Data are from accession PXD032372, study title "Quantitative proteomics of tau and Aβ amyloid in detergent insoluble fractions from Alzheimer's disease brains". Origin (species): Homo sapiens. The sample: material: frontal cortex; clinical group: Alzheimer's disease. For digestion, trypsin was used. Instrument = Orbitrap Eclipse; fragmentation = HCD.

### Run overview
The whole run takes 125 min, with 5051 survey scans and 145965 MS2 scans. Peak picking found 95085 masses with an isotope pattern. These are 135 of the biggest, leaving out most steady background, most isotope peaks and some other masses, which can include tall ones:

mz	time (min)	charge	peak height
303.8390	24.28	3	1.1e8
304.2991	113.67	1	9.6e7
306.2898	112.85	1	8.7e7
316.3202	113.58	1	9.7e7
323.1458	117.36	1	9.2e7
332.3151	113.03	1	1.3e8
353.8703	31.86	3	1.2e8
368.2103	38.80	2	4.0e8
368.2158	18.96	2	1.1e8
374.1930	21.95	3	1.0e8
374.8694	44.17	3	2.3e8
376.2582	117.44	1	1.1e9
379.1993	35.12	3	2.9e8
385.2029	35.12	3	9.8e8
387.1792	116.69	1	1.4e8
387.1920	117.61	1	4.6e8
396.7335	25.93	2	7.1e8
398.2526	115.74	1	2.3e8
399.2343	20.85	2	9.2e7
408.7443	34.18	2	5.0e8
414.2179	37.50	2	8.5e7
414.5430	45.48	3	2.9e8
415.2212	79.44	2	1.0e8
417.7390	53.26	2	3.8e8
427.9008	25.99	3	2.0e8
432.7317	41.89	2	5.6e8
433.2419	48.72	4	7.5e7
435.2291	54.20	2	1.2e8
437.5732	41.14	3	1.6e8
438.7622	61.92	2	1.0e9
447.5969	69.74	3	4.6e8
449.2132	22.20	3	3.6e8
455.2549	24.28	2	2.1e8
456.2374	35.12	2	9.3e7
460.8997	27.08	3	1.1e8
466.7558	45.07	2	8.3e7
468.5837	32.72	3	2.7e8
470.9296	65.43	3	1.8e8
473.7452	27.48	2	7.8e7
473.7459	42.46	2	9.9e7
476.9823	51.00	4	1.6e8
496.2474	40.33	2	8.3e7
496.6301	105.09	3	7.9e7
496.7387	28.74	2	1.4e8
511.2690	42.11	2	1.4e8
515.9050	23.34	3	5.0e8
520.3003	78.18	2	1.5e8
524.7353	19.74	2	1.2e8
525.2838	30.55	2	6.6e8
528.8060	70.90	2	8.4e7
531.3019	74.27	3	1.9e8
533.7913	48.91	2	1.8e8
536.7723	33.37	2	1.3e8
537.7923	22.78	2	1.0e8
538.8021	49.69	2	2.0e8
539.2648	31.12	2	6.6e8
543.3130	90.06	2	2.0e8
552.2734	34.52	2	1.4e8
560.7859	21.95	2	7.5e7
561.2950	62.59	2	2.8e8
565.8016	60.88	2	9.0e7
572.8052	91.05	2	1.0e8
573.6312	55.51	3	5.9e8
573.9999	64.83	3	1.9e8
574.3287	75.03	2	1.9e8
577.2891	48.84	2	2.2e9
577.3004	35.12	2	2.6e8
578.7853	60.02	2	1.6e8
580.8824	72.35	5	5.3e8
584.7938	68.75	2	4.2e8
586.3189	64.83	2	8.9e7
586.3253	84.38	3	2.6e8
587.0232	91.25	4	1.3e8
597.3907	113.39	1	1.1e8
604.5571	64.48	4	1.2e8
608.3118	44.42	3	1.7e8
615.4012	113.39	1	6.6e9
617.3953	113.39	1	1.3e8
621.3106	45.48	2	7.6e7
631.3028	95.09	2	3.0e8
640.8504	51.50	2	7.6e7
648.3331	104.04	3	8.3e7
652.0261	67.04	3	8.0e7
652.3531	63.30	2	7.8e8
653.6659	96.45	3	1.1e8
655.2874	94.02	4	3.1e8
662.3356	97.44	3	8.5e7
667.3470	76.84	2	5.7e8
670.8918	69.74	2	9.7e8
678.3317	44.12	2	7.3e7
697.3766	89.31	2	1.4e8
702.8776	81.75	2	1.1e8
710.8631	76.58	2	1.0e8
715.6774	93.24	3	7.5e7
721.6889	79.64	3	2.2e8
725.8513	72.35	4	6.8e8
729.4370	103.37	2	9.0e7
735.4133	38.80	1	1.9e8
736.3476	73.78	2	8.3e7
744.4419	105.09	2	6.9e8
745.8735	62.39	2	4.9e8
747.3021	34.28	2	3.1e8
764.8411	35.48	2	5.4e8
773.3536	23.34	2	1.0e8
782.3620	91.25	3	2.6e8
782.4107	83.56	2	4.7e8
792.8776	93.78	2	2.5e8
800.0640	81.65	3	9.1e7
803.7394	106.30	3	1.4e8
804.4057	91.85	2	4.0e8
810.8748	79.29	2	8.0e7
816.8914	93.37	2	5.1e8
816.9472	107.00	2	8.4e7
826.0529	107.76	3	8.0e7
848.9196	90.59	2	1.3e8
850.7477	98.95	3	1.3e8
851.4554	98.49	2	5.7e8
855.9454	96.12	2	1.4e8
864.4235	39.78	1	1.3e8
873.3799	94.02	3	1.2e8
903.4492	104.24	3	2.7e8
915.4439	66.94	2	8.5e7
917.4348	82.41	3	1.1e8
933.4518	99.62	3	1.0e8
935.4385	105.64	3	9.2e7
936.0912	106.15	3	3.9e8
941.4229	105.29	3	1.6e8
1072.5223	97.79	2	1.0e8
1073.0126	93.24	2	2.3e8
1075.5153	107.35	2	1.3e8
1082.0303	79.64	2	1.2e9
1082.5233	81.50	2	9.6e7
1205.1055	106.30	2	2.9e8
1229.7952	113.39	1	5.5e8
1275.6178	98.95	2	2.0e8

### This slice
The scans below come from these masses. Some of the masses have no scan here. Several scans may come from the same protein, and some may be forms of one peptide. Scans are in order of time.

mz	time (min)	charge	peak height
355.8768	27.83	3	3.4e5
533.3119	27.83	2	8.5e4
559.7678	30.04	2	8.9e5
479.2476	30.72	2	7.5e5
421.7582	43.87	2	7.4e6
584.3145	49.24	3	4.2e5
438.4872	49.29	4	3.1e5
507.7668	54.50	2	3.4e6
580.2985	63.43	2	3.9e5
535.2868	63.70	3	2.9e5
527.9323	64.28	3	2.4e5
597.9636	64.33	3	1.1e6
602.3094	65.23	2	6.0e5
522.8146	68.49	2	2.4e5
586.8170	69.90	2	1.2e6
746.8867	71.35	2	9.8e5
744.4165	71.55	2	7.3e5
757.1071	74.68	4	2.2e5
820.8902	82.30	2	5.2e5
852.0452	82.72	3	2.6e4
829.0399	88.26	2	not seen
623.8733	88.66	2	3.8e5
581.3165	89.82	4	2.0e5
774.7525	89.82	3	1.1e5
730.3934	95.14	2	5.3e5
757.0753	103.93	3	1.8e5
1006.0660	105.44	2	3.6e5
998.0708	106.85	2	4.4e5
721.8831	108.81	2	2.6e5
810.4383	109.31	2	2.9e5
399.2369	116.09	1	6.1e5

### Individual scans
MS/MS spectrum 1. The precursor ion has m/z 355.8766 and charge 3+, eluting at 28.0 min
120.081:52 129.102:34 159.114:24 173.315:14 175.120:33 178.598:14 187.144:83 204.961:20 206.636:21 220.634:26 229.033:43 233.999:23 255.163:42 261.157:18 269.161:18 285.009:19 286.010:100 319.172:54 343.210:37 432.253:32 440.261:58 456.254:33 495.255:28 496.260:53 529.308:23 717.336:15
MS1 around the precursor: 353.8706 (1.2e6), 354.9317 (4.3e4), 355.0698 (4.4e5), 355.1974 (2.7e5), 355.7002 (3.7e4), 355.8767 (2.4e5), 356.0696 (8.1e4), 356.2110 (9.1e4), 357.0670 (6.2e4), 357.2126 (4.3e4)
Peak identities: 159.114 a2, 175.120 y1, 220.634 b4 2+, 269.161 b5 2+, 319.172 y3, 343.210 b3, 432.253 y4, 440.261 b4, 529.308 y5
Leading candidate: SVRPPPLGSR (prob. 0.99)

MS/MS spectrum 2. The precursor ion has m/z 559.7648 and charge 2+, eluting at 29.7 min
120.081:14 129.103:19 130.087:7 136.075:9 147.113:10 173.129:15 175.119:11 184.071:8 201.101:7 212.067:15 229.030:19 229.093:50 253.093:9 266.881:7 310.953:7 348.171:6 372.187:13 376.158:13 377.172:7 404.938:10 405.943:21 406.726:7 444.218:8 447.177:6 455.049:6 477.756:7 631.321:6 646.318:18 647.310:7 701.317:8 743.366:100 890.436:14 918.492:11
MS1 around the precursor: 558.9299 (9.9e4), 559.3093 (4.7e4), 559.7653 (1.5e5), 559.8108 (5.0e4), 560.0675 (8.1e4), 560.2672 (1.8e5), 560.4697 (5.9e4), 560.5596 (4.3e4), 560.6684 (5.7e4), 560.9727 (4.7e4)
Peak identities: 120.081 imm F, 175.119 y1, 201.101 a2, 212.067 b2-NH3, 229.093 b2, 348.171 a3, 372.187 y7 2+, 376.158 b3, 646.318 y6, 743.366 y7, 890.436 y8
Leading candidate: NNFPASSPER (prob. 0.90)

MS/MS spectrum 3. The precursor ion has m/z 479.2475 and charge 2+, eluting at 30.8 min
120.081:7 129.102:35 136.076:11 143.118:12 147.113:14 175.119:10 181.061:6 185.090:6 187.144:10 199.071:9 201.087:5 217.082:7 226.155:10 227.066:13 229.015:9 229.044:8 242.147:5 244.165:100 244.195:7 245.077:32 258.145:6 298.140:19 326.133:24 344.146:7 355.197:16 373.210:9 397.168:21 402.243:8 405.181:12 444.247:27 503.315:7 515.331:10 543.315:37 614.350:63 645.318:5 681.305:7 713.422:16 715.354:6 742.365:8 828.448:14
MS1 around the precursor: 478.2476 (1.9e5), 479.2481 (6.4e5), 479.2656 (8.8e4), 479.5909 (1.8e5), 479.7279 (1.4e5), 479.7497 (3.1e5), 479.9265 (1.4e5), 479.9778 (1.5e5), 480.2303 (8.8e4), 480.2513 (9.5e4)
Peak identities: 129.102 y1-H2O, 147.113 y1, 201.087 internal AE, 217.082 a2, 226.155 y2-H2O, 227.066 b2-H2O, 244.165 y2, 245.077 b2, 298.140 internal AEP, 326.133 b3-H2O, 344.146 b3, 355.197 y3-H2O, 373.210 y3, 397.168 b4-H2O, 444.247 y4, 543.315 y5, 614.350 y6, 713.422 y7, 828.448 y8
Leading candidate: EDVAVAEPK (prob. 0.99)

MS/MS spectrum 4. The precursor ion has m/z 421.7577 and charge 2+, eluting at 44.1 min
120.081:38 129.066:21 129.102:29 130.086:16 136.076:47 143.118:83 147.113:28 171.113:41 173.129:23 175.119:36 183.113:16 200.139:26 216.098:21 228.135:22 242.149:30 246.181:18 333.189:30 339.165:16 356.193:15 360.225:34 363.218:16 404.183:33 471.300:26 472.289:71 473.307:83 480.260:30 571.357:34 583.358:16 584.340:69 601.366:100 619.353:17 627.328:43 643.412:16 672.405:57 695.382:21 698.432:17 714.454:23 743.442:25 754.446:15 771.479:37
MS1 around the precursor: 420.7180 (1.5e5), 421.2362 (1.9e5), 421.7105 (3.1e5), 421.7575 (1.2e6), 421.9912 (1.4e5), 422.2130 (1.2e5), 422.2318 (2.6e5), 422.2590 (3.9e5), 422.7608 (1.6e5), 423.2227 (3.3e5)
Peak identities: 129.066 b2, 129.102 y1-H2O, 130.086 y1-NH3, 147.113 y1, 242.149 b3, 246.181 y2, 356.193 internal QLN, 360.225 y3, 473.307 y4, 584.340 y5-NH3, 601.366 y5, 714.454 y6, 754.446 y7-NH3, 771.479 y7
Leading candidate: AGLQLNVK (prob. 0.99)
Likely co-fragmented peptide: VATVSLPR (2+), giving 171.113 b2, 175.119 y1, 472.289 y4, 571.357 y5, 672.405 y6, 743.442 y7

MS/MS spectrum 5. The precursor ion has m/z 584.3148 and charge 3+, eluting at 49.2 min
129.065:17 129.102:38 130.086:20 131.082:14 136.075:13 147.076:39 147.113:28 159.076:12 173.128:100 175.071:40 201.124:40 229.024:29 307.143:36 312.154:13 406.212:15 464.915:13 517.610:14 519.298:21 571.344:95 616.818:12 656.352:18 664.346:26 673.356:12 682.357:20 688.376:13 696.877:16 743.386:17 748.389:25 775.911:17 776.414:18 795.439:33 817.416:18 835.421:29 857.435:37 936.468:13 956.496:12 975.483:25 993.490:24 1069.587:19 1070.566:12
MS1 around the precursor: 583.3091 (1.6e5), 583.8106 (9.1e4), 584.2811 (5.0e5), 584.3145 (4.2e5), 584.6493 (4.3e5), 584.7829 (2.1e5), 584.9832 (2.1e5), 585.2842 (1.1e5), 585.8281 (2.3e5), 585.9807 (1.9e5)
Peak identities: 129.102 y1-H2O, 130.086 y1-NH3, 131.082 internal SA-CO, 147.113 y1, 159.076 internal SA, 173.128 a2, 201.124 b2, 307.143 y2, 406.212 y3, 517.610 y14 3+, 519.298 y4, 616.818 b12 2+, 656.352 y5, 664.346 b7-H2O, 673.356 b13 2+, 682.357 b7, 696.877 y12 2+, 743.386 y6, 775.911 y14 2+, 776.414 y14 2+ iso1, 795.439 b8, 857.435 y7, 956.496 y8, 1069.587 y9
Leading candidate: SLSAHSVLVNSHLVC(cam)K (prob. 0.99)

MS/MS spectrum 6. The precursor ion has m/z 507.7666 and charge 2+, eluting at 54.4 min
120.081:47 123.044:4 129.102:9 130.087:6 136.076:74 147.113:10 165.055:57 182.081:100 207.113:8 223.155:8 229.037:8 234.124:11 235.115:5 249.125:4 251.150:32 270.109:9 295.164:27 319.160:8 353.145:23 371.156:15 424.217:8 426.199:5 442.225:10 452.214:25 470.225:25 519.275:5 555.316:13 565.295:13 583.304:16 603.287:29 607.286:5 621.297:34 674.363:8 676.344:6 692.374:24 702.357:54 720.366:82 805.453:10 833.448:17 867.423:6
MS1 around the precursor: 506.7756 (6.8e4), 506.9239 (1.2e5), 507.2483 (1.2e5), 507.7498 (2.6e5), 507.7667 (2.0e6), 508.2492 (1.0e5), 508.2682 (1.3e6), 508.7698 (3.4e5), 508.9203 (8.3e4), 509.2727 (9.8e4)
Peak identities: 136.076 imm Y, 182.081 y1, 223.155 a2, 251.150 b2, 270.109 internal PDG, 295.164 y2, 371.156 internal PDGT, 470.225 internal PDGTV, 583.304 internal PDGTVL, 603.287 b6-H2O, 621.297 b6, 692.374 a7, 702.357 b7-H2O, 720.366 b7, 805.453 a8, 833.448 b8
Leading candidate: LHPDGTVLY (prob. 0.99)

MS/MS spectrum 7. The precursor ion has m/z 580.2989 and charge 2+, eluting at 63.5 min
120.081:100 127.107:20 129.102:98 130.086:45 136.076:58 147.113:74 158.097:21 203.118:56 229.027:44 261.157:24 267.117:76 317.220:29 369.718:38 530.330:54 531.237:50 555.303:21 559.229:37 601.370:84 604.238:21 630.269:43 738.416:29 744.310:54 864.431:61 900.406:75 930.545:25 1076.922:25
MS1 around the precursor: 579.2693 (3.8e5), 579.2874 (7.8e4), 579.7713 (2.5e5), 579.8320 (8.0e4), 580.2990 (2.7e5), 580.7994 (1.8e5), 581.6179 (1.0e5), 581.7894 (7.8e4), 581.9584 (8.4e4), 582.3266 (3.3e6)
Peak identities: 120.081 imm F, 129.102 y1-H2O, 130.086 y1-NH3, 136.076 imm Y, 147.113 y1, 317.220 y3, 369.718 y8 2+, 530.330 y6, 531.237 a4, 559.229 b4, 601.370 y7, 630.269 b5, 744.310 b7, 900.406 b9
Leading candidate: (pyro)-QYFHAGGVGLK (prob. 0.99)

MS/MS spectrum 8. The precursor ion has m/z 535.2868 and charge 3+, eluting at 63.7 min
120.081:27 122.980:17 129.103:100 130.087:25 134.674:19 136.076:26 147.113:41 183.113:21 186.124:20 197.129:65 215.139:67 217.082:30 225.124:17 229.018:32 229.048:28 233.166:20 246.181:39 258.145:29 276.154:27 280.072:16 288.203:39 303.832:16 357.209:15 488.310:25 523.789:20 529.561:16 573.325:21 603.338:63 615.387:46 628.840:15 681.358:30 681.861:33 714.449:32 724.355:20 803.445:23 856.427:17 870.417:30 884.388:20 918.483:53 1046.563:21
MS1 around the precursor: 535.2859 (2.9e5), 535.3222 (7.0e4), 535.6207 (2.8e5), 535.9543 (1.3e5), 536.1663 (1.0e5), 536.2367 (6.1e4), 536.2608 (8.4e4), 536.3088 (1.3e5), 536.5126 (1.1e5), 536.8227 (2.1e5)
Peak identities: 129.103 y1-H2O, 130.087 y1-NH3, 147.113 y1, 215.139 a2, 217.082 internal SE, 225.124 b2-H2O, 246.181 y2, 357.209 y3-H2O, 488.310 y4, 523.789 y9 2+, 573.325 y10 2+, 603.338 y5, 628.840 y11-H2O 2+, 681.358 y12 2+, 681.861 y12 2+ iso1, 803.445 y7, 870.417 b8-H2O, 918.483 y8, 1046.563 y9
Leading candidate: ELSEVKDSLDIEVK (prob. 0.99)

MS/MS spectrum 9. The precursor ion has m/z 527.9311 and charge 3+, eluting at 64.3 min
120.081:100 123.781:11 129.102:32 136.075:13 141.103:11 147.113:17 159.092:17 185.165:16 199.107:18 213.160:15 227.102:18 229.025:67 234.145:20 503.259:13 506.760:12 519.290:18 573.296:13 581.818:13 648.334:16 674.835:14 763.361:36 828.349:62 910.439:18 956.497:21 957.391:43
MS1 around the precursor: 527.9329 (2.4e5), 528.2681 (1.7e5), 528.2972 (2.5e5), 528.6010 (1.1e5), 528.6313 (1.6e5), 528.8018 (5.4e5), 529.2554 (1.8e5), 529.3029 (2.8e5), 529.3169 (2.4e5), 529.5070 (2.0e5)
Peak identities: 120.081 imm F, 129.102 y1-H2O, 147.113 y1, 159.092 imm W, 234.145 y2, 519.290 y4, 573.296 b5, 648.334 y5, 674.835 b11 2+, 763.361 y6, 910.439 y7
Leading candidate: VKSEEVFDEWVSK (prob. 0.99)

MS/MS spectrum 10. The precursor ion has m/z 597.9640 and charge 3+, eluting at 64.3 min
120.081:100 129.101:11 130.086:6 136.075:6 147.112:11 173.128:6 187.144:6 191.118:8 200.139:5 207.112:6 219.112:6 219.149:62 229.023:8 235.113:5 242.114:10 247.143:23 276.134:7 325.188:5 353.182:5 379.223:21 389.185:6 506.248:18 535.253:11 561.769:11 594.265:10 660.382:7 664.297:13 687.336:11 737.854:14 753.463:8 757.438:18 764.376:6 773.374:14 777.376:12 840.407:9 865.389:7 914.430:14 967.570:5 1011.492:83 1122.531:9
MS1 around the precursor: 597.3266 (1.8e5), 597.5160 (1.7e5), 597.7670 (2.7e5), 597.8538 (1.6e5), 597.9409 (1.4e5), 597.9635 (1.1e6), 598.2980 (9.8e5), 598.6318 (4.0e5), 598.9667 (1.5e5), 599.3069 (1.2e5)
Peak identities: 120.081 imm F, 129.101 y1-H2O, 130.086 y1-NH3, 147.112 y1, 191.118 internal FA-CO, 219.112 internal FA, 219.149 a2, 247.143 b2, 276.134 internal FQ, 389.185 y3-NH3, 506.248 y8 2+, 535.253 y4, 561.769 y9-NH3 2+, 664.297 y5, 687.336 y11 2+, 737.854 y12 2+, 773.374 y13 2+, 777.376 y6, 914.430 y7, 1011.492 y8, 1122.531 y9-NH3
Leading candidate: VFATSFQPHIEEC(cam)VK (prob. 0.99)
Likely co-fragmented peptide: NLPLPPPPPPR (2+), giving 325.188 b3, 660.382 y6, 757.438 y7, 967.570 y9

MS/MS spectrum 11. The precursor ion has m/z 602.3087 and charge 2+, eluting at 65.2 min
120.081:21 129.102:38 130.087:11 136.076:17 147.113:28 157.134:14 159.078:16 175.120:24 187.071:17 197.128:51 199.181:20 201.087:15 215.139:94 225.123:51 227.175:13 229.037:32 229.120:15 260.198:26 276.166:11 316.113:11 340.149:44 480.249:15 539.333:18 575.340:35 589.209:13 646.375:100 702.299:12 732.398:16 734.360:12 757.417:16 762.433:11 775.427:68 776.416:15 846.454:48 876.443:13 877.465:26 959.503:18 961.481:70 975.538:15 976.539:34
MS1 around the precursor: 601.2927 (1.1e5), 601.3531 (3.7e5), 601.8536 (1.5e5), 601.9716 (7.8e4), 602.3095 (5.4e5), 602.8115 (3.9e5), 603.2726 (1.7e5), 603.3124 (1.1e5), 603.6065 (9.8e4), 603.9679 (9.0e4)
Peak identities: 129.102 y1-H2O, 130.087 y1-NH3, 147.113 y1, 159.078 internal AS, 187.071 internal DA, 199.181 internal IL-CO, 201.087 internal AE, 215.139 a2, 225.123 b2-H2O, 227.175 internal IL, 229.120 internal LD, 260.198 y2, 316.113 internal DAE, 340.149 b3-H2O, 575.340 y5, 646.375 y6, 757.417 y7-H2O, 775.427 y7, 846.454 y8, 961.481 y9
Leading candidate: ELDAEASDILK (prob. 0.99)

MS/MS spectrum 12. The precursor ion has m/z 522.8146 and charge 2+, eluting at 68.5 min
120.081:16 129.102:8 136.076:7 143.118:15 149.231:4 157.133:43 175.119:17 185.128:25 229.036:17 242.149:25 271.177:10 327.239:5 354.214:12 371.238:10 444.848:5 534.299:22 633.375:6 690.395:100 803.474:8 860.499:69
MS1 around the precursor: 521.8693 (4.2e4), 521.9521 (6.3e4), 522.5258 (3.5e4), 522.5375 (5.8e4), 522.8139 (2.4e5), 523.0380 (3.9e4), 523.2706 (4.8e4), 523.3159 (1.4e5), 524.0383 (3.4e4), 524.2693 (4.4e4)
Peak identities: 136.076 imm Y, 157.133 a2, 175.119 y1, 185.128 b2, 242.149 b3, 354.214 y3-NH3, 371.238 y3, 534.299 y4, 633.375 y5, 690.395 y6, 803.474 y7, 860.499 y8
Leading candidate: ALGIGVYPVR (prob. 0.99)

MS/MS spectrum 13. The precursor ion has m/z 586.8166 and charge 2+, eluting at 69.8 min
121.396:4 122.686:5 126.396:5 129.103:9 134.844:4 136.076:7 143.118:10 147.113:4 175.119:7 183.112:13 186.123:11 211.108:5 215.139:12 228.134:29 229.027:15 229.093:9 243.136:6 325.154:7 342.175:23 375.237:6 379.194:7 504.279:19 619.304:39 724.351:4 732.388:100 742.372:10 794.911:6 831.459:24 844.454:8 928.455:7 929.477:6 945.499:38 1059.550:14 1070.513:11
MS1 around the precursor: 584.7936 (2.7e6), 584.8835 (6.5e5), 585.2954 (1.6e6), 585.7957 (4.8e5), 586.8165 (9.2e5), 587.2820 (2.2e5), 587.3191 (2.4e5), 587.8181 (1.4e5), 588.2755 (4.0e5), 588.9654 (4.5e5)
Peak identities: 175.119 y1, 211.108 b2-NH3, 215.139 internal EL-CO, 228.134 b2, 229.093 internal NN, 243.136 internal EL, 325.154 b3-NH3, 342.175 b3, 375.237 y3, 504.279 y4, 619.304 y5, 732.388 y6, 831.459 y7, 945.499 y8, 1059.550 y9
Leading candidate: LNNVLDELSR (prob. 0.99)

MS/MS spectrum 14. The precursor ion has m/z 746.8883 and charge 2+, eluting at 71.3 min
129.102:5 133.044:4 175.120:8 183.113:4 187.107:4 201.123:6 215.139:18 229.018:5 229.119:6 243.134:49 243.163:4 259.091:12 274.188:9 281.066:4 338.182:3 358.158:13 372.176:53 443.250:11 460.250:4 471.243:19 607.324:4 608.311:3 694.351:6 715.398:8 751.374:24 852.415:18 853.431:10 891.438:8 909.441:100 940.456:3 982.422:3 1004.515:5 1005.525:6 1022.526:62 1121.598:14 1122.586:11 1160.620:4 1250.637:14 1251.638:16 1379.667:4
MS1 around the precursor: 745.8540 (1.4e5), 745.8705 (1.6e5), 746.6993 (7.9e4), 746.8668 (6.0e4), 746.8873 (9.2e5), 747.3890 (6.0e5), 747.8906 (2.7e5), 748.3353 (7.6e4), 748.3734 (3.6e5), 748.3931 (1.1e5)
Peak identities: 175.120 y1, 201.123 internal EV-CO, 215.139 a2, 229.119 internal EV, 243.134 b2, 259.091 internal EE, 274.188 y2, 358.158 internal EEV, 372.176 b3, 443.250 a4, 460.250 y4, 471.243 b4, 607.324 y5, 694.351 y6, 751.374 y7, 852.415 y8, 891.438 y9-H2O, 909.441 y9, 1004.515 y10-H2O, 1005.525 y10-H2O iso1, 1022.526 y10, 1121.598 y11, 1250.637 y12, 1251.638 y12 iso1, 1379.667 y13
Leading candidate: IEEVIGTGSFGEVR (prob. 0.99)

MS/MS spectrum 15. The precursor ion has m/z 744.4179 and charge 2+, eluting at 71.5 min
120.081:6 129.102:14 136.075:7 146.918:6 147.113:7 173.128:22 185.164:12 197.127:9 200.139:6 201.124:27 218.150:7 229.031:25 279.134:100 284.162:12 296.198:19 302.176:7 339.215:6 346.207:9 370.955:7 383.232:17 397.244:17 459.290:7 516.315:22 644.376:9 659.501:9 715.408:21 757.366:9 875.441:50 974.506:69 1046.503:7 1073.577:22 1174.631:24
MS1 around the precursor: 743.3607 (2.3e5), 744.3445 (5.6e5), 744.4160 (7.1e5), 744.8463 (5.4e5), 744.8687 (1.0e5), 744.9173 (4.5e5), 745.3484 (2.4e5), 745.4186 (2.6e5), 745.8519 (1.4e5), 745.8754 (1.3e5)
Peak identities: 129.102 y1-H2O, 147.113 y1, 173.128 a2, 200.139 y2-H2O, 201.124 b2, 218.150 y2, 296.198 b3-H2O, 346.207 y3, 397.244 b4-H2O, 459.290 y4, 516.315 y5, 644.376 y6, 715.408 y7, 875.441 y8, 974.506 y9, 1073.577 y10, 1174.631 y11
Leading candidate: ISITVVC(cam)AQGLQAK (prob. 0.99)

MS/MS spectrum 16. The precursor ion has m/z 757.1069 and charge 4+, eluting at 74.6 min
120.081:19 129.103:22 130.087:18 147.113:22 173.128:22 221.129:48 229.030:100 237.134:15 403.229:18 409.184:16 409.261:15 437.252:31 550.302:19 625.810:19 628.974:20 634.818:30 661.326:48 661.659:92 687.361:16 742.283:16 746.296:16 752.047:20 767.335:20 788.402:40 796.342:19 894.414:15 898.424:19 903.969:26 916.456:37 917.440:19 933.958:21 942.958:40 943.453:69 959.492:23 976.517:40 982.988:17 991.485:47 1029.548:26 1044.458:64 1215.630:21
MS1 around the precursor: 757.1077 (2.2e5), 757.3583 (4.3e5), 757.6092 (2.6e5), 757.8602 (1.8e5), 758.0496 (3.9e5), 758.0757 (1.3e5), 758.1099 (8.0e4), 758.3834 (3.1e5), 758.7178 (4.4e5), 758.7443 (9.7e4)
Peak identities: 120.081 imm F, 221.129 a2, 237.134 internal HV, 403.229 y3, 550.302 y4, 628.974 y16 3+, 661.326 y17 3+, 661.659 y17 3+ iso1, 687.361 y5, 746.296 b6, 788.402 y6, 916.456 y7, 933.958 y16-H2O 2+, 942.958 y16 2+, 943.453 y16 2+ iso1, 991.485 y17 2+, 1029.548 y8, 1044.458 b10, 1215.630 y9
Leading candidate: TFEAC(cam)HVAGAPPGTGQDNWLQTHFVER (prob. 0.90)

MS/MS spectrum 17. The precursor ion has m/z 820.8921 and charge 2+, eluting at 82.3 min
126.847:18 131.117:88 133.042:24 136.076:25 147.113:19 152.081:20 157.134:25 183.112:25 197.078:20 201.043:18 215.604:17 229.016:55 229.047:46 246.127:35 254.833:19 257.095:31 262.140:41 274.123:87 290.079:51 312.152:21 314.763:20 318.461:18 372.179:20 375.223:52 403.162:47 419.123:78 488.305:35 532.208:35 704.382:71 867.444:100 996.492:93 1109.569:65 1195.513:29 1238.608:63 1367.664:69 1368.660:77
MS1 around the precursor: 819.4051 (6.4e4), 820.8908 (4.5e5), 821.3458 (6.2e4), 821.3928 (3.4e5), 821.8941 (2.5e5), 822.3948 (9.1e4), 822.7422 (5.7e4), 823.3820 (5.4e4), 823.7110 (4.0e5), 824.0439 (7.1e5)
Peak identities: 133.042 imm C(cam), 136.076 imm Y, 147.113 y1, 246.127 a2, 262.140 y2, 274.123 b2, 290.079 internal C(cam)E, 375.223 y3, 403.162 b3, 419.123 internal C(cam)EE, 488.305 y4, 532.208 b4, 704.382 y6, 867.444 y7, 996.492 y8, 1109.569 y9, 1238.608 y10, 1367.664 y11, 1368.660 y11 iso1
Leading candidate: LC(cam)EELEYSELLDK (prob. 0.99)

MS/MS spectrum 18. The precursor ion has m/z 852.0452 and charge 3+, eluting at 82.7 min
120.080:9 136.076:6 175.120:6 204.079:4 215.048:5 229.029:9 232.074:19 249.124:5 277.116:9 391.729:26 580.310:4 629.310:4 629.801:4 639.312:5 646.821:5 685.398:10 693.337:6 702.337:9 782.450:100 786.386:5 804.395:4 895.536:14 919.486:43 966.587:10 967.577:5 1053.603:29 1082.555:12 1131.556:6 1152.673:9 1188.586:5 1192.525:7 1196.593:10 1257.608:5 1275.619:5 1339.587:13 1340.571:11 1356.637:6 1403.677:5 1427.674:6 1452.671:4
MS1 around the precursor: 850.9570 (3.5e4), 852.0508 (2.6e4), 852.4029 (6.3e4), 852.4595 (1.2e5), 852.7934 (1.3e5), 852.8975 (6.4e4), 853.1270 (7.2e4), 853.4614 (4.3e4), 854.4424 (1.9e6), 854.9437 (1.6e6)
Peak identities: 120.080 imm F, 136.076 imm Y, 175.120 y1, 204.079 a2, 232.074 b2, 786.386 y6-H2O, 804.395 y6, 1192.525 y9, 1339.587 y10, 1452.671 y11
Leading candidate: AC(cam)LNSTYEYIFNNC(cam)HELYSR (prob. 0.90)
Likely co-fragmented peptide: FSLYQHQGGLGSQVSALPPNSLVR (3+), giving 639.312 b5, 685.398 y6, 782.450 y7, 895.536 y8, 1053.603 y10, 1131.556 b10, 1152.673 y11, 1188.586 b11, 1275.619 b12, 1403.677 b13

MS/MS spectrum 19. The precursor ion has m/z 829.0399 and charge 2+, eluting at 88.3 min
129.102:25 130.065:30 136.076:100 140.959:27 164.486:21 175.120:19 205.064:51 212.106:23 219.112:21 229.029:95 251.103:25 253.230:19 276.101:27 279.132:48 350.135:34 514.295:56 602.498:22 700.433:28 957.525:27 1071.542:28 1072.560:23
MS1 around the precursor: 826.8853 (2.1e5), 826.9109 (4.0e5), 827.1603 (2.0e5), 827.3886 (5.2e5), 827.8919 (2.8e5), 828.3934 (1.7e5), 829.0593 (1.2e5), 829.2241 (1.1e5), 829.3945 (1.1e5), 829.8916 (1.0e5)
Peak identities: none
Leading candidate: unknown

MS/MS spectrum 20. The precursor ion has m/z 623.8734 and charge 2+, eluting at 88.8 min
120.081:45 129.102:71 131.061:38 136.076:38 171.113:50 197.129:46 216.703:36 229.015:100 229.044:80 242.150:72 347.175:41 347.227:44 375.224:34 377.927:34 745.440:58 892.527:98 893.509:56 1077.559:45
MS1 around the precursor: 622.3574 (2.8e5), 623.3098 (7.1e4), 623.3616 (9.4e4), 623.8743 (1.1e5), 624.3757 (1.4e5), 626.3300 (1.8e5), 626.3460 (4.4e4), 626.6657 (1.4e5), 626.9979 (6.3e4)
Peak identities: 120.081 imm F, 129.102 y1-H2O, 171.113 b2, 242.150 b3, 347.227 y3, 745.440 y7, 892.527 y8
Leading candidate: LGAIFLEGVTVK (prob. 0.90)

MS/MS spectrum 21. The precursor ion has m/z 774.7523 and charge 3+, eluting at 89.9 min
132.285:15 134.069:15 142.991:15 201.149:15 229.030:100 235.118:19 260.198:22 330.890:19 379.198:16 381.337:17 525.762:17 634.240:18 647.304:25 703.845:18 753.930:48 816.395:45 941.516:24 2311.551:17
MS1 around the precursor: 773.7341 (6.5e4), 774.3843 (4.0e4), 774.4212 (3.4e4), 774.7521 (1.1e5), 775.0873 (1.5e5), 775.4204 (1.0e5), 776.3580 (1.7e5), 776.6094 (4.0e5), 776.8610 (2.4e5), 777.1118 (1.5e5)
Peak identities: 260.198 y2, 525.762 b9 2+, 647.304 b11 2+, 703.845 b12 2+, 753.930 y13 2+, 816.395 b7
Leading candidate: LDVNKMDPHENILLSTLEIK (prob. 0.90)

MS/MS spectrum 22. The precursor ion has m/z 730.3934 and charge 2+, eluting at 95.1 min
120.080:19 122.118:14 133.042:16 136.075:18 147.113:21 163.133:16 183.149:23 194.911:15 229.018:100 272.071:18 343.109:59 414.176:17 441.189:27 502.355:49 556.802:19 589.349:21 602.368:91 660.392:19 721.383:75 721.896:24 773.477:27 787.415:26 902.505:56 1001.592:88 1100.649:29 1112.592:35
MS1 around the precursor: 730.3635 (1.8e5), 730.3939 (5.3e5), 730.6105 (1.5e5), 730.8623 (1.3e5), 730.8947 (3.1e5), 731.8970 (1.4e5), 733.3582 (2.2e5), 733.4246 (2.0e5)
Peak identities: 133.042 imm C(cam), 147.113 y1, 272.071 b2-NH3, 343.109 b3-NH3, 441.189 b4-H2O, 589.349 y5, 660.392 y6, 721.383 prec-H2O 2+, 721.896 prec-NH3 2+, 773.477 y7, 902.505 y8, 1001.592 y9, 1100.649 y10
Leading candidate: QC(cam)AVVELALDTIK (prob. 0.98)

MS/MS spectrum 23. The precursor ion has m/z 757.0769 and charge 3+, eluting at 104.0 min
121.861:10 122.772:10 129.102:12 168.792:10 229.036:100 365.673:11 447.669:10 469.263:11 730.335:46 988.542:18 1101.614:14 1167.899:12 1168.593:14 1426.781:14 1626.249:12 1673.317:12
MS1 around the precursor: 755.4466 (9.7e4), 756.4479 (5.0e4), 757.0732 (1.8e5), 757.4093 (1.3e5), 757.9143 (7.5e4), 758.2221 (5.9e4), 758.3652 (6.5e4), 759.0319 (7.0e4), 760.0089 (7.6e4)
Peak identities: 365.673 y6 2+, 730.335 y6, 988.542 b8, 1101.614 b9, 1168.593 y10, 1426.781 b12
Leading candidate: ILLDTRFELPLDIPEEEAR (prob. 0.60); else something unlisted (prob. 0.40)

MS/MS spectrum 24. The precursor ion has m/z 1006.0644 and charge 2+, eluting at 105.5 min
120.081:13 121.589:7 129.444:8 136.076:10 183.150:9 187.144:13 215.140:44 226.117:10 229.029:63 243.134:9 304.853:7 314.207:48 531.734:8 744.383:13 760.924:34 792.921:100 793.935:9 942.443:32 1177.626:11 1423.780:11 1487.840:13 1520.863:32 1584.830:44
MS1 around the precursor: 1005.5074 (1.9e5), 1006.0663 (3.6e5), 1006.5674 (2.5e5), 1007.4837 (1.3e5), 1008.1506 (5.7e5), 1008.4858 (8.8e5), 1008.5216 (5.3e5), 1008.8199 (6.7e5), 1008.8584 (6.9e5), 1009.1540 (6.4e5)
Peak identities: 187.144 a2, 215.140 b2, 314.207 b3, 760.924 y14-CH4SO 2+, 792.921 y14 2+, 1584.830 y14
Leading candidate: TIVLPPLTDQTM(ox)IGNLLR (prob. 0.60); else something unlisted (prob. 0.40)

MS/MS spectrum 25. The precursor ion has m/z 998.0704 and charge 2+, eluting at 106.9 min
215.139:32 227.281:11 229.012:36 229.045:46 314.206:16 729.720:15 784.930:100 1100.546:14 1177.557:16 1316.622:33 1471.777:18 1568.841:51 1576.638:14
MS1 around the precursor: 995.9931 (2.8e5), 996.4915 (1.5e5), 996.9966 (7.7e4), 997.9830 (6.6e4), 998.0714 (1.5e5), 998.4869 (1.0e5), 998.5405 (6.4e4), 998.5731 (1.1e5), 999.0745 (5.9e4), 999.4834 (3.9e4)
Peak identities: 215.139 b2, 314.206 b3, 784.930 y14 2+, 1471.777 y13, 1568.841 y14
Leading candidate: TIVLPPLTDQTMIGNLLR (prob. 0.60); else something unlisted (prob. 0.40)

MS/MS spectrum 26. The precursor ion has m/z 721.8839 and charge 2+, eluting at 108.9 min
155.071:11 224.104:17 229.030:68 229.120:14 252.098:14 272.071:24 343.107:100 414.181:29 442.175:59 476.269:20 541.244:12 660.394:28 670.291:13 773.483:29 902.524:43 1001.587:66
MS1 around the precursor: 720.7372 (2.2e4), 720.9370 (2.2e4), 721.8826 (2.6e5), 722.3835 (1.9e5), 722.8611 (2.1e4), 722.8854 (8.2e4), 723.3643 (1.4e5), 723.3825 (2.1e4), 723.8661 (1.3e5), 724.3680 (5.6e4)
Relative to scan 22, the neutral mass is about 17.02 Da lighter. Recurring here: that scan's y6, y7, y8 and y9.
Peak identities: 229.120 internal VE, 272.071 b2, 343.107 b3, 414.181 a4, 442.175 b4, 476.269 y4, 541.244 b5, 660.394 y6, 670.291 b6, 773.483 y7, 902.524 y8, 1001.587 y9
Leading candidate: (pyro)-QC(cam)AVVELALDTIK (prob. 0.99)

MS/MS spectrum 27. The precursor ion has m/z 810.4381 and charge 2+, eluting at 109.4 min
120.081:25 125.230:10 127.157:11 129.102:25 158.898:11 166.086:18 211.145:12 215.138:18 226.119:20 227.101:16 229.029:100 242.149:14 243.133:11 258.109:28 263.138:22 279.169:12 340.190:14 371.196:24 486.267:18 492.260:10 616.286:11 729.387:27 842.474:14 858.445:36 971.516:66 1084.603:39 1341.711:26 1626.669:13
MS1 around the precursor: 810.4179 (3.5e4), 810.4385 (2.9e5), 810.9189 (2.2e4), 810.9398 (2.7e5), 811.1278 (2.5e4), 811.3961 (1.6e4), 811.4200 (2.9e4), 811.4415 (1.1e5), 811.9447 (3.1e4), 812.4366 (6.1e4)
Peak identities: 120.081 imm F, 166.086 y1, 215.138 internal EI-CO, 226.119 b2-NH3, 227.101 internal PE, 242.149 internal IQ, 243.133 internal EI, 258.109 internal QE, 279.169 y2, 486.267 b8 2+, 729.387 b6, 858.445 b7, 971.516 b8, 1084.603 b9, 1341.711 b11
Leading candidate: NKPEIFELIQEIF (prob. 0.99)

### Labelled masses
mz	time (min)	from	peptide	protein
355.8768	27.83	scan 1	SVRPPPLGSR	UNC13A
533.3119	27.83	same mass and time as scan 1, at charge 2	SVRPPPLGSR	UNC13A
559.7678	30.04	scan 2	NNFPASSPER	UNC13A
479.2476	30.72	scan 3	EDVAVAEPK	UNC13A
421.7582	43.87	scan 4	AGLQLNVK	EPHB6
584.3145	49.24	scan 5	SLSAHSVLVNSHLVC(cam)K	EPHB6
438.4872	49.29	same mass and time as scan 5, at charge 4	SLSAHSVLVNSHLVC(cam)K	EPHB6
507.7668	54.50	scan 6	LHPDGTVLY	GABRB2 (or a close relative)
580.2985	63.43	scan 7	(pyro)-QYFHAGGVGLK	UNC13A
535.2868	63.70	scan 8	ELSEVKDSLDIEVK	SH3GL2
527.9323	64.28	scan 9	VKSEEVFDEWVSK	OSBPL3
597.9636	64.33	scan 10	VFATSFQPHIEEC(cam)VK	UNC13A
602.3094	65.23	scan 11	ELDAEASDILK	UNC13A
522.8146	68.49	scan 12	ALGIGVYPVR	PITPNM1
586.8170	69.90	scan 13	LNNVLDELSR	UNC13A
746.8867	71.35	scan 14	IEEVIGTGSFGEVR	EPHB6
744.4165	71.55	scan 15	ISITVVC(cam)AQGLQAK	UNC13A
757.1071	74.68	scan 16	TFEAC(cam)HVAGAPPGTGQDNWLQTHFVER	EPHB6
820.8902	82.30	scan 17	LC(cam)EELEYSELLDK	OSBPL3
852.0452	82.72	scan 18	AC(cam)LNSTYEYIFNNC(cam)HELYSR	UNC13A
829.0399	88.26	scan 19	not assigned	-
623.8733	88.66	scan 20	LGAIFLEGVTVK	RNGTT
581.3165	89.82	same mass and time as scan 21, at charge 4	LDVNKMDPHENILLSTLEIK	a variant or close relative of GABRB2
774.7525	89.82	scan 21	LDVNKMDPHENILLSTLEIK	a variant or close relative of GABRB2
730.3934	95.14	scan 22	QC(cam)AVVELALDTIK	UNC13A
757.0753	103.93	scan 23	ILLDTRFELPLDIPEEEAR (uncertain)	UNC13A, if the peptide is right
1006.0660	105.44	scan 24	TIVLPPLTDQTM(ox)IGNLLR (uncertain)	UNC13A, if the peptide is right
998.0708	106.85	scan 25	TIVLPPLTDQTMIGNLLR (uncertain)	UNC13A, if the peptide is right
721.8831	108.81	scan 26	(pyro)-QC(cam)AVVELALDTIK	UNC13A
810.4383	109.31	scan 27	NKPEIFELIQEIF	UNC13A
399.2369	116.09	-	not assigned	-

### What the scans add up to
- Scans 1, 2, 3, 7, 10, 11, 13, 15, 18, 22, 26 and 27: 11 peptides of Protein unc-13 homolog A (UNC13A, Q9UPW8). These scans cover residues 227-236, 362-370, 637-649, 678-691, 953-962, 1002-1021, 1277-1287, 1293-1317 and 1458-1481 of its 1703 residues. Scans 23, 24 and 25 may belong here too.
- Scans 4, 5, 14 and 16: 4 peptides of Ephrin type-B receptor 6 (EPHB6, O15197). These scans cover residues 71-97, 190-197, 672-685 and 795-810 of its 1021 residues.
- Scans 6 and 21: 2 peptides of Gamma-aminobutyric acid receptor subunit beta-2 (GABRB2, P47870) or of its close relatives.
- Scans 9 and 17: 2 peptides of Oxysterol-binding protein-related protein 3 (OSBPL3, Q9H4L5). These scans cover residues 128-140 and 559-571 of its 887 residues.